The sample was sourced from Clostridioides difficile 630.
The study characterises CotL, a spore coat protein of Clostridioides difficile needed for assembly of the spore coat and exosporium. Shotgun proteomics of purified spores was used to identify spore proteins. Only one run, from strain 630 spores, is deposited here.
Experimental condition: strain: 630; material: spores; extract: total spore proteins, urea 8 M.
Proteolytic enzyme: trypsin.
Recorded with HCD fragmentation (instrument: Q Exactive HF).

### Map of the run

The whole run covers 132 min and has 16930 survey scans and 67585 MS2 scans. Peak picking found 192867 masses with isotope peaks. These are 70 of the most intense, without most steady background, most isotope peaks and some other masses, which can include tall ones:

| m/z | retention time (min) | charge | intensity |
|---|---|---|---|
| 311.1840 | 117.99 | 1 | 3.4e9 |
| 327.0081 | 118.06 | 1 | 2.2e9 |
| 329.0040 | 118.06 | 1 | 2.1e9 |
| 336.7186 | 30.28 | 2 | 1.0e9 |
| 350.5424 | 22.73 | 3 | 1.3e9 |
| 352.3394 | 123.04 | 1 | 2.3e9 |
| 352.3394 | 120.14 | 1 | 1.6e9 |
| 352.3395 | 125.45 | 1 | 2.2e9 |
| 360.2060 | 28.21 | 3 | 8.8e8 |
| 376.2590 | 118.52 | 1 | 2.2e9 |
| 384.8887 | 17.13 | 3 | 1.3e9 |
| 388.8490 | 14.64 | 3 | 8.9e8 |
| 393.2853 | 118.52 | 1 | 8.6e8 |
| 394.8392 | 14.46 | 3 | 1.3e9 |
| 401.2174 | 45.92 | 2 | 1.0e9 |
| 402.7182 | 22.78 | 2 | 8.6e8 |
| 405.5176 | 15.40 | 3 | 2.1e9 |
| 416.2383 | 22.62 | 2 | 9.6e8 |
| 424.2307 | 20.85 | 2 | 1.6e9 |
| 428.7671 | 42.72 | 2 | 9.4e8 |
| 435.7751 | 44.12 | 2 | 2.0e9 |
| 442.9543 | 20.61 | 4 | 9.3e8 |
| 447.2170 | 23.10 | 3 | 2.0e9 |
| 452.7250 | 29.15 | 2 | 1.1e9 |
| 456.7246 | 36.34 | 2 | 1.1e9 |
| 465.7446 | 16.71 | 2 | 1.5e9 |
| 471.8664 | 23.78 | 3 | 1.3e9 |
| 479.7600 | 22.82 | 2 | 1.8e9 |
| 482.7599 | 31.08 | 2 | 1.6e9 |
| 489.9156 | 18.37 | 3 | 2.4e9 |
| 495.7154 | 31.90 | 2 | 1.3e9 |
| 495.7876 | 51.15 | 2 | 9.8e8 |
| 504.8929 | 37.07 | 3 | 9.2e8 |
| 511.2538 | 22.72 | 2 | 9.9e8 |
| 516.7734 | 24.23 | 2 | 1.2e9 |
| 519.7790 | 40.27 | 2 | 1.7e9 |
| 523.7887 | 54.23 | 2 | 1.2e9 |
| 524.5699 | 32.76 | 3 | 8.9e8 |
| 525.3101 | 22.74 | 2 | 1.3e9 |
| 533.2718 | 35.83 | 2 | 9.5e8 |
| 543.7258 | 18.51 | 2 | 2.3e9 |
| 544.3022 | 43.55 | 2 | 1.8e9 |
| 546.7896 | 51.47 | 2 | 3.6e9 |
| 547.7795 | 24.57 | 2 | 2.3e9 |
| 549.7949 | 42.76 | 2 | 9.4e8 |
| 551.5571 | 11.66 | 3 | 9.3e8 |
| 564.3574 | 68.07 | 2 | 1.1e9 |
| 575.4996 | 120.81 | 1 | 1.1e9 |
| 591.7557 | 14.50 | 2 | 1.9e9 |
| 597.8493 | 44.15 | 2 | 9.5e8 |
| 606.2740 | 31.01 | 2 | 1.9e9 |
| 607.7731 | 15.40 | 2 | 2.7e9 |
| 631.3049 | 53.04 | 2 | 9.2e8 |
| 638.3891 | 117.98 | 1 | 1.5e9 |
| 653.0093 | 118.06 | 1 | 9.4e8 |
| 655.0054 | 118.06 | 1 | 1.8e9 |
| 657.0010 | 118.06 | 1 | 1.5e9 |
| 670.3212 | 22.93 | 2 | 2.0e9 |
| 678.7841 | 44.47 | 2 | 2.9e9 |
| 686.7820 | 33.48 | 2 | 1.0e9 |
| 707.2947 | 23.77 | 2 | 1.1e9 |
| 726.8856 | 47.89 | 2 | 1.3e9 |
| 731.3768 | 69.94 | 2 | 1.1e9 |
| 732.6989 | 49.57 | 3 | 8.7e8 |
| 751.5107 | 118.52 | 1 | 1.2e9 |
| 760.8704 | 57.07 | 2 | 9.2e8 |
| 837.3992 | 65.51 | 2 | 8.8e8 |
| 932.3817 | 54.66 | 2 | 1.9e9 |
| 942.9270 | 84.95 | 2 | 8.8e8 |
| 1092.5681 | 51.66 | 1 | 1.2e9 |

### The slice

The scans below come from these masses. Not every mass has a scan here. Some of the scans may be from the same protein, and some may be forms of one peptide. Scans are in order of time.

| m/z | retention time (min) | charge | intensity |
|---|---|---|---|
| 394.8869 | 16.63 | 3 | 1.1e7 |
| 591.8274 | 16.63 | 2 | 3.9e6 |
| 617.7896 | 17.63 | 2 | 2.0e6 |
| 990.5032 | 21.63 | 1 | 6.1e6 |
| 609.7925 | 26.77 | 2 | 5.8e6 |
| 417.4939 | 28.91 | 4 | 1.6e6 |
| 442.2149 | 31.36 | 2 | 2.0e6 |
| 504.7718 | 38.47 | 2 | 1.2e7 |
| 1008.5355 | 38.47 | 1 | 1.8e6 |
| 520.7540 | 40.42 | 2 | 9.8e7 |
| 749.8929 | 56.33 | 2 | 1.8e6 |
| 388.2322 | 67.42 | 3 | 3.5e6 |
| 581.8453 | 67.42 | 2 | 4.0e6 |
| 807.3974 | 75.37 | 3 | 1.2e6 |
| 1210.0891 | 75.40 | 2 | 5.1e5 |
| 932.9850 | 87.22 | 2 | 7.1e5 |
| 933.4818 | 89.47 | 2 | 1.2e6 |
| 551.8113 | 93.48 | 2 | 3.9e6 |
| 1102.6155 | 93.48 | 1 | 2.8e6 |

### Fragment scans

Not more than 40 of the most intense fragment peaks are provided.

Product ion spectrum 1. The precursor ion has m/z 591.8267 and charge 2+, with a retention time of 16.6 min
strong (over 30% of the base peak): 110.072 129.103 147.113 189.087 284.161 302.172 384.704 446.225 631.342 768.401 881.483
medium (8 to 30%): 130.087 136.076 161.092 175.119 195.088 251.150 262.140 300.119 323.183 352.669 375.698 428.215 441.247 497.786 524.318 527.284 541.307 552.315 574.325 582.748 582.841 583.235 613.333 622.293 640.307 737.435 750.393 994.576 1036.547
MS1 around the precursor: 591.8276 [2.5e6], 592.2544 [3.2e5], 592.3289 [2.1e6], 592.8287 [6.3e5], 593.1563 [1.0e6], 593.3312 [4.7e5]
Leading candidate: TSLLHGKPSDK (confidence 99%)
Protein: Xaa-Pro dipeptidase (proP, Q185M2)
Ions assigned: 147.11 = y1 | 262.14 = y2 | 446.23 = y4 | 574.33 = y5 | 631.34 = y6 | 768.40 = y7 | 384.70 = y7^2 | 881.48 = y8 | 441.25 = y8^2 | 994.58 = y9 | 497.79 = y9^2 | 541.31 = y10^2 | 189.09 = b2 | 302.17 = b3 | 552.32 = b5 | 737.44 = b7 | 1036.55 = b10 | 129.10 = y1-H2O | 130.09 = y1-NH3 | 428.22 = y4-H2O | 613.33 = y6-H2O | 750.39 = y7-H2O | 375.70 = y7-H2O^2 | 284.16 = b3-H2O | 161.09 = a2 | 524.32 = a5 | 195.09 = HG internal | 251.15 = LH internal | 300.12 = PSD internal | 323.18 = HGK internal | 110.07 = H immonium

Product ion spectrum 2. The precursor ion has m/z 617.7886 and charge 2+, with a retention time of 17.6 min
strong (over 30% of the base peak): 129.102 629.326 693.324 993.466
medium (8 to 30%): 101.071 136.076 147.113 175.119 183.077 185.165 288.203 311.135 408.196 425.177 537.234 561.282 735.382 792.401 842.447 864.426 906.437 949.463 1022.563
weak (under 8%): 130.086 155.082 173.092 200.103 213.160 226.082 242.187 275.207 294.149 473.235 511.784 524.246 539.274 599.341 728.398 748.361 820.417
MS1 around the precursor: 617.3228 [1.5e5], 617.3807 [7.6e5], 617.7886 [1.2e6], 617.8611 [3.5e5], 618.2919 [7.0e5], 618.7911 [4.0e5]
Leading candidate: EAQNVGVENM[+15.9949]K (confidence 99%)
Protein: Xaa-Pro dipeptidase (proP, Q185M2)
Ions assigned: 147.11 = y1 | 294.15 = y2 | 408.20 = y3 | 537.23 = y4 | 693.32 = y6 | 792.40 = y7 | 906.44 = y8 | 129.10 = y1-H2O | 130.09 = y1-NH3 | 473.24 = y4-CH4SO | 629.33 = y6-CH4SO | 728.40 = y7-CH4SO | 183.08 = b2-H2O | 311.14 = b3-H2O | 425.18 = b4-H2O | 524.25 = b5-H2O | 173.09 = a2 | 101.07 = Q immonium

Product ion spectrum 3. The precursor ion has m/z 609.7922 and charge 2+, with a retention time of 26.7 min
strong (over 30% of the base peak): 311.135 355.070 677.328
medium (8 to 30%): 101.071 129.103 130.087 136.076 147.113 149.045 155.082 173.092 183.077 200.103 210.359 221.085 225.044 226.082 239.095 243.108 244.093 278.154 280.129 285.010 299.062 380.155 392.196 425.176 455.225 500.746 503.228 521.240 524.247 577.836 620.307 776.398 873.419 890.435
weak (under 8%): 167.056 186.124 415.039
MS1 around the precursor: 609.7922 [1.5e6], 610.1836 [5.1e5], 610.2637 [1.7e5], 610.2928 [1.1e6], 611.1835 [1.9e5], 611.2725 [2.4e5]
Against scan 2, this peptide measures about 15.99 Da lighter. Shared peaks include that scan's y1. Shifted by that mass: that scan's y2 to 278.15, y3 to 392.20, y4 to 521.24, y6 to 677.33, y7 to 776.40.
Leading candidate: EAQNVGVENMK (confidence 99%)
Protein: Xaa-Pro dipeptidase (proP, Q185M2)
Ions assigned: 147.11 = y1 | 278.15 = y2 | 392.20 = y3 | 521.24 = y4 | 620.31 = y5 | 677.33 = y6 | 776.40 = y7 | 890.44 = y8 | 129.10 = y1-H2O | 130.09 = y1-NH3 | 503.23 = y4-H2O | 873.42 = y8-NH3 | 500.75 = y9-H2O^2 | 183.08 = b2-H2O | 311.14 = b3-H2O | 425.18 = b4-H2O | 524.25 = b5-H2O | 173.09 = a2 | 200.10 = AQ internal | 226.08 = EN-H2O internal | 243.11 = QN internal | 244.09 = EN internal | 101.07 = Q immonium

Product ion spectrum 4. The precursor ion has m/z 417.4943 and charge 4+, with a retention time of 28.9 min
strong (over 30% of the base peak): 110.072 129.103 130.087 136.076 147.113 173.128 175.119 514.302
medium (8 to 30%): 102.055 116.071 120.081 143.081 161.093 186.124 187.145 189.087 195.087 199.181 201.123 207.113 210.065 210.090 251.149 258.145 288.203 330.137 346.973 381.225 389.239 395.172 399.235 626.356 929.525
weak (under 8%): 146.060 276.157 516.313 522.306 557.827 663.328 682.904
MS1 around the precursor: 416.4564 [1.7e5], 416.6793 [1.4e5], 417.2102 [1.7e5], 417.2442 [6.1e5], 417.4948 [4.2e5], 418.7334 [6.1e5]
Leading candidate: TSLLHGKPSDKIIEK as its M+1 isotope (confidence 99%)
Protein: Xaa-Pro dipeptidase (proP, Q185M2)
Ions assigned: 147.11 = y1 | 276.16 = y2 | 389.24 = y3 | 929.53 = y8 | 557.83 = y10^2 | 626.36 = y11^2 | 682.90 = y12^2 | 522.31 = y14^3 | 189.09 = b2 | 129.10 = y1-H2O | 130.09 = y1-NH3 | 258.15 = y2-H2O | 161.09 = a2 | 102.06 = E immonium | 110.07 = H immonium

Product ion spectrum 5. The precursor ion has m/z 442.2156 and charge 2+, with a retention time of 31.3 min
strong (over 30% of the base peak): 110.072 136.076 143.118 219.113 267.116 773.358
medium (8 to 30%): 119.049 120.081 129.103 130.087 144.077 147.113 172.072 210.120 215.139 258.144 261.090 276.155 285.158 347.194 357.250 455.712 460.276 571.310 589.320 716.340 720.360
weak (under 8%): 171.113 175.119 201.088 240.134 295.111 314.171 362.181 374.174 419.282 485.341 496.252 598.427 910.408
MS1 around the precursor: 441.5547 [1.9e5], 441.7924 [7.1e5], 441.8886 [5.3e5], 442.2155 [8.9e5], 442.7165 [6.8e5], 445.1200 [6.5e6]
Leading candidate: YMELAEK (confidence 99%)
Protein: Xaa-Pro dipeptidase (proP, Q185M2)
Ions assigned: 147.11 = y1 | 276.16 = y2 | 347.19 = y3 | 460.28 = y4 | 589.32 = y5 | 720.36 = y6 | 295.11 = b2 | 129.10 = y1-H2O | 130.09 = y1-NH3 | 258.14 = y2-H2O | 571.31 = y5-H2O | 267.12 = a2 | 201.09 = AE internal | 261.09 = ME internal | 314.17 = ELA internal | 374.17 = MEL internal | 136.08 = Y immonium

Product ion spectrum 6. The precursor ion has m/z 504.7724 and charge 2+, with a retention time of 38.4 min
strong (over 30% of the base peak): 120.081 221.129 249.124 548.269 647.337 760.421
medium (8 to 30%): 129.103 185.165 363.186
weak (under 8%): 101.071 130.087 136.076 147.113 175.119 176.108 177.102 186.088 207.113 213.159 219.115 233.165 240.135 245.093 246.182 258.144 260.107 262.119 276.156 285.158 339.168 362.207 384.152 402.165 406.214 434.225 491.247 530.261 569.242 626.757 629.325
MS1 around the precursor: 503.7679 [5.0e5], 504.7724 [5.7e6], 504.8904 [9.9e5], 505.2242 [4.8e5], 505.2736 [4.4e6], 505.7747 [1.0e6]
Leading candidate: TFIVGGASEK (confidence 99%)
Protein: Xaa-Pro dipeptidase (proP, Q185M2)
Ions assigned: 147.11 = y1 | 276.16 = y2 | 363.19 = y3 | 434.23 = y4 | 491.25 = y5 | 548.27 = y6 | 647.34 = y7 | 760.42 = y8 | 249.12 = b2 | 362.21 = b3 | 129.10 = y1-H2O | 130.09 = y1-NH3 | 258.14 = y2-H2O | 530.26 = y6-H2O | 629.33 = y7-H2O | 221.13 = a2 | 185.17 = IV-CO internal | 186.09 = GGA internal | 213.16 = IV internal | 285.16 = VGGA internal | 120.08 = F immonium

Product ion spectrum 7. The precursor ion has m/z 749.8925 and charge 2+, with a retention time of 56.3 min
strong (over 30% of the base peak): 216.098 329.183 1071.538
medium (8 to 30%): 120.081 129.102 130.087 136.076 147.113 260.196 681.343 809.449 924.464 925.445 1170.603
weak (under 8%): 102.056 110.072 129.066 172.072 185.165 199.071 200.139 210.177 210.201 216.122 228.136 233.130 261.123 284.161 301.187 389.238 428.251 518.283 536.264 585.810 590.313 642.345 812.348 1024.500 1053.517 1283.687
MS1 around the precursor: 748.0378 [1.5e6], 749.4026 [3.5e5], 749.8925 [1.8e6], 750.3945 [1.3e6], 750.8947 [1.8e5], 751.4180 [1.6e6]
Leading candidate: TNIVFDKYEELK (confidence 99%)
Protein: Xaa-Pro dipeptidase (proP, Q185M2)
Ions assigned: 147.11 = y1 | 260.20 = y2 | 389.24 = y3 | 518.28 = y4 | 681.34 = y5 | 809.45 = y6 | 924.46 = y7 | 1071.54 = y8 | 536.26 = y8^2 | 1170.60 = y9 | 585.81 = y9^2 | 1283.69 = y10 | 642.35 = y10^2 | 216.10 = b2 | 329.18 = b3 | 428.25 = b4 | 129.10 = y1-H2O | 130.09 = y1-NH3 | 1053.52 = y8-H2O | 199.07 = b2-NH3 | 301.19 = a3 | 200.14 = NI-CO internal | 228.14 = NI internal | 102.06 = E immonium | 120.08 = F immonium | 136.08 = Y immonium

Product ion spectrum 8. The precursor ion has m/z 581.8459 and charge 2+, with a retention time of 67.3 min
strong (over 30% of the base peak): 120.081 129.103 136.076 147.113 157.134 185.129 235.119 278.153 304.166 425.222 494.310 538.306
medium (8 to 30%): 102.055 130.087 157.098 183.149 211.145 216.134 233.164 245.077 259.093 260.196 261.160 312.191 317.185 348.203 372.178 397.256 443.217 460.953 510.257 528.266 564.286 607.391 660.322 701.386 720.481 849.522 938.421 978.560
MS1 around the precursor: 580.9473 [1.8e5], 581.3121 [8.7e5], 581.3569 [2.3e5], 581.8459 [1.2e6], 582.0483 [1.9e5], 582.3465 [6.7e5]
Leading candidate: ALEELIPHIK (confidence 99%)
Protein: Xaa-Pro dipeptidase (proP, Q185M2)
Ions assigned: 147.11 = y1 | 260.20 = y2 | 397.26 = y3 | 494.31 = y4 | 607.39 = y5 | 720.48 = y6 | 849.52 = y7 | 978.56 = y8 | 185.13 = b2 | 443.22 = b4 | 129.10 = y1-H2O | 130.09 = y1-NH3 | 157.13 = a2 | 348.20 = IPH internal | 372.18 = LEE internal | 102.06 = E immonium

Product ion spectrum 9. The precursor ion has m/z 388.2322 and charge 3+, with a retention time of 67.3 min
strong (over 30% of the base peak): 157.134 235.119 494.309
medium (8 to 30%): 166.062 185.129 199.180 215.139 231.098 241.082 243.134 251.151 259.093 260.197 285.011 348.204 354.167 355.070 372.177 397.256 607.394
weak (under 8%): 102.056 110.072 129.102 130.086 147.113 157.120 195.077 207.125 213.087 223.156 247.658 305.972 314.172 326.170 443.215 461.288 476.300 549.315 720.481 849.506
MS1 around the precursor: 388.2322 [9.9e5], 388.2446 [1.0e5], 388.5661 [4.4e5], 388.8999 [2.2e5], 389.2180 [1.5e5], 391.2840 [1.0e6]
The same neutral mass as scan 8, at another charge and at about the same time. Shared peaks include scan 8's b2, b4, y1, y2, y3, y4, y5 and y6.
Leading candidate: ALEELIPHIK (confidence 99%)
Protein: Xaa-Pro dipeptidase (proP, Q185M2)
Ions assigned: 147.11 = y1 | 260.20 = y2 | 397.26 = y3 | 494.31 = y4 | 247.66 = y4^2 | 607.39 = y5 | 720.48 = y6 | 185.13 = b2 | 314.17 = b3 | 443.22 = b4 | 129.10 = y1-H2O | 130.09 = y1-NH3 | 476.30 = y4-H2O | 157.13 = a2 | 207.13 = PH-CO internal | 215.14 = LE-CO internal | 223.16 = HI-CO internal | 231.10 = EE-CO internal | 235.12 = PH internal | 241.08 = EE-H2O internal | 243.13 = LE internal | 251.15 = HI internal | 259.09 = EE internal | 348.20 = IPH internal | 354.17 = LEE-H2O internal | 372.18 = LEE internal | 461.29 = LIPH internal | 102.06 = E immonium | 110.07 = H immonium

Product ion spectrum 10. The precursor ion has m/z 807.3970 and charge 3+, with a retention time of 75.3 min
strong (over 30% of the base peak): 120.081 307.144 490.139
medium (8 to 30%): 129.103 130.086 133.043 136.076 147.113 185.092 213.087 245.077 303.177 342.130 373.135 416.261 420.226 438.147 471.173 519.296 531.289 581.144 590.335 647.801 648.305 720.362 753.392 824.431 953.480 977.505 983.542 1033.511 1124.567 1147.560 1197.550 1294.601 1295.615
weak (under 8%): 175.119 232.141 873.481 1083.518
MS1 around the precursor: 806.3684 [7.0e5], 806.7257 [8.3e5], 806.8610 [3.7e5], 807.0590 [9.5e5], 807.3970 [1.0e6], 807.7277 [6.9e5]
Leading candidate: KTNVNYISGFPDEEAYAVIC[+57.0215]K as its M+2 isotope (confidence 99%)
Protein: Xaa-Pro dipeptidase (proP, Q185M2)
Ions assigned: 147.11 = y1 | 307.14 = y2 | 420.23 = y3 | 519.30 = y4 | 590.34 = y5 | 753.39 = y6 | 824.43 = y7 | 953.48 = y8 | 1197.55 = y10 | 1294.60 = y11 | 647.80 = y11^2 | 720.36 = b6 | 977.51 = b9 | 1124.57 = b10 | 129.10 = y1-H2O | 130.09 = y1-NH3 | 185.09 = PD-CO internal | 213.09 = PD internal | 245.08 = DE internal | 342.13 = PDE internal | 471.17 = PDEE internal | 120.08 = F immonium | 133.04 = C(cam) immonium | 136.08 = Y immonium | 648.31 = y11^2 iso1 | 1295.62 = y11 iso1

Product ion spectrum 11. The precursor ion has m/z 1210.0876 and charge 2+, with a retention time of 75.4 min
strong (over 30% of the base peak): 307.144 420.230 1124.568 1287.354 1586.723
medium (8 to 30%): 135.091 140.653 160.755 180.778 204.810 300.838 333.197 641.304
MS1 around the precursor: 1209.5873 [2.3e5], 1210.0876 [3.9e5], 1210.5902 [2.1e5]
Leading candidate: KTNVNYISGFPDEEAYAVIC[+57.0215]K as its M+1 isotope (confidence 60%)
Protein: Xaa-Pro dipeptidase (proP, Q185M2), if the peptide is right
Ions assigned: 307.14 = y2 | 420.23 = y3 | 1124.57 = b10

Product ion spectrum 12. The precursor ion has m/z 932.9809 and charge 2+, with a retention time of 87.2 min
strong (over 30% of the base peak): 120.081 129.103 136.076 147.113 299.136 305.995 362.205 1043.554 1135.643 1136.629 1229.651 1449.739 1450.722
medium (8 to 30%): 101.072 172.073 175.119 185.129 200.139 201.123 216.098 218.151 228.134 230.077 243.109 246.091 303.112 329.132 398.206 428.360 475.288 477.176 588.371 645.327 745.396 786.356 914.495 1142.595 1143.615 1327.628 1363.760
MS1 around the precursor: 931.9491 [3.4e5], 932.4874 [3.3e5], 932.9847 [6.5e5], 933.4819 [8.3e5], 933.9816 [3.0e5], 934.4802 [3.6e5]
Leading candidate: MNGAQN[+0.9840]IGFETILISGAK (confidence 75%); else MNGAQNIGFETILISGAK as its M+1 isotope (confidence 10%)
A deamidated peptide is hard to tell from a heavier isotope of the unmodified one.
Protein: Xaa-Pro dipeptidase (proP, Q185M2)
Ions assigned (top candidate): 147.11 = y1 | 218.15 = y2 | 362.21 = y4 | 475.29 = y5 | 588.37 = y6 | 1135.64 = y11 | 1363.76 = y13 | 246.09 = b2 | 303.11 = b3 | 129.10 = y1-H2O | 200.14 = y2-H2O | 201.12 = y2-NH3 | 243.11 = NGA internal | 101.07 = Q immonium | 120.08 = F immonium
Probable co-eluting peptide: SGATVGYSVEAVVNQLDR (2+), giving 175.12 = y1 | 216.10 = b3 | 1043.55 = y9 | 1229.65 = y11 | 1449.74 = y13

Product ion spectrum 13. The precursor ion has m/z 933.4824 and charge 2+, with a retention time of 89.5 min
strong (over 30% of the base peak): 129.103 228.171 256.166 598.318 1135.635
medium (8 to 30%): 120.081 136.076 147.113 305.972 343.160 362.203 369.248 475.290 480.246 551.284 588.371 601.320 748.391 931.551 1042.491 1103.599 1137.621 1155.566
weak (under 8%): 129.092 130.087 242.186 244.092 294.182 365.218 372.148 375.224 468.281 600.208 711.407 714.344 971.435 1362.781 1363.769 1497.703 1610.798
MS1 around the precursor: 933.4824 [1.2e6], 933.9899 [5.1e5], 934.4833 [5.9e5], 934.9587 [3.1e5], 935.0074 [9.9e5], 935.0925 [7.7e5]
Leading candidate: MN[+0.9840]GAQNIGFETILISGAK as its M+1 isotope (confidence 85%)
Protein: Xaa-Pro dipeptidase (proP, Q185M2)
Ions assigned: 147.11 = y1 | 362.20 = y4 | 475.29 = y5 | 588.37 = y6 | 931.55 = y9 | 1135.64 = y11 | 1362.78 = y13 | 129.10 = y1-H2O | 130.09 = y1-NH3 | 600.21 = b6-NH3 | 244.09 = N[+0.9840]GA internal | 120.08 = F immonium

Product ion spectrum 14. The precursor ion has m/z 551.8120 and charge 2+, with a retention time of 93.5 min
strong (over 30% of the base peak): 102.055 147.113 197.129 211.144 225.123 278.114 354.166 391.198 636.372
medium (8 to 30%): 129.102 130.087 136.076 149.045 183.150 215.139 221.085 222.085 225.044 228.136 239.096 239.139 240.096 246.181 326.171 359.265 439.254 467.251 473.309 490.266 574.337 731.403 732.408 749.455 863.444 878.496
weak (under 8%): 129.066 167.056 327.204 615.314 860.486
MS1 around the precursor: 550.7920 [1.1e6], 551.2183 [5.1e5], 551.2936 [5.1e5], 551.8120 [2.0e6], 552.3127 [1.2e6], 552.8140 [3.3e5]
Leading candidate: [-17.0265]-QLEIYNLVK (confidence 99%)
Protein: Xaa-Pro dipeptidase (proP, Q185M2)
Ions assigned: 147.11 = y1 | 246.18 = y2 | 359.27 = y3 | 473.31 = y4 | 636.37 = y5 | 749.46 = y6 | 878.50 = y7 | 225.12 = b2 | 354.17 = b3 | 467.25 = b4 | 129.10 = y1-H2O | 130.09 = y1-NH3 | 860.49 = y7-H2O | 197.13 = a2 | 326.17 = a3 | 439.25 = a4 | 228.14 = NL internal | 278.11 = YN internal | 327.20 = NLV internal | 391.20 = IYN internal | 490.27 = YNLV internal | 102.06 = E immonium | 136.08 = Y immonium

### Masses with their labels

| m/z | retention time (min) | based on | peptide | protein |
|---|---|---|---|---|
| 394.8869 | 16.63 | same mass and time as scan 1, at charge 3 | TSLLHGKPSDK | proP |
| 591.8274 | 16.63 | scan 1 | TSLLHGKPSDK | proP |
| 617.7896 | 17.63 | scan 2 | EAQNVGVENM[+15.9949]K | proP |
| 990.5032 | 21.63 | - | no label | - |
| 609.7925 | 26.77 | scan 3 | EAQNVGVENMK | proP |
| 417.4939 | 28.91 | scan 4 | TSLLHGKPSDKIIEK as its M+1 isotope | proP |
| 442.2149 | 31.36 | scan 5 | YMELAEK | proP |
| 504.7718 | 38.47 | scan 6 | TFIVGGASEK | proP |
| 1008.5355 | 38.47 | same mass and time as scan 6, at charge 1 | TFIVGGASEK | proP |
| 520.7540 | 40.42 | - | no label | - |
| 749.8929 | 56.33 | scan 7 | TNIVFDKYEELK | proP |
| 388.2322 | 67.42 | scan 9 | ALEELIPHIK | proP |
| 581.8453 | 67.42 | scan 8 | ALEELIPHIK | proP |
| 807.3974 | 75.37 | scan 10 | KTNVNYISGFPDEEAYAVIC[+57.0215]K as its M+2 isotope | proP |
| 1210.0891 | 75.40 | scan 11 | KTNVNYISGFPDEEAYAVIC[+57.0215]K as its M+1 isotope (uncertain) | proP, if the peptide is right |
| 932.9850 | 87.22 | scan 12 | MNGAQN[+0.9840]IGFETILISGAK (uncertain) | proP |
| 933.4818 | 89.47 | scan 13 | MN[+0.9840]GAQNIGFETILISGAK as its M+1 isotope | proP |
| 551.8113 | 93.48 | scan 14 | [-17.0265]-QLEIYNLVK | proP |
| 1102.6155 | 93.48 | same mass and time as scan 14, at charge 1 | [-17.0265]-QLEIYNLVK | proP |

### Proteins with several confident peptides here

- Scans 1, 2, 3, 4, 5, 6, 7, 8, 9, 10, 12, 13 and 14: 10 peptides of Xaa-Pro dipeptidase (proP, Q185M2). These scans cover residues 24-44, 55-61, 99-110, 152-161, 179-211 and 233-262 of its 359 residues. Scan 11 may belong here too.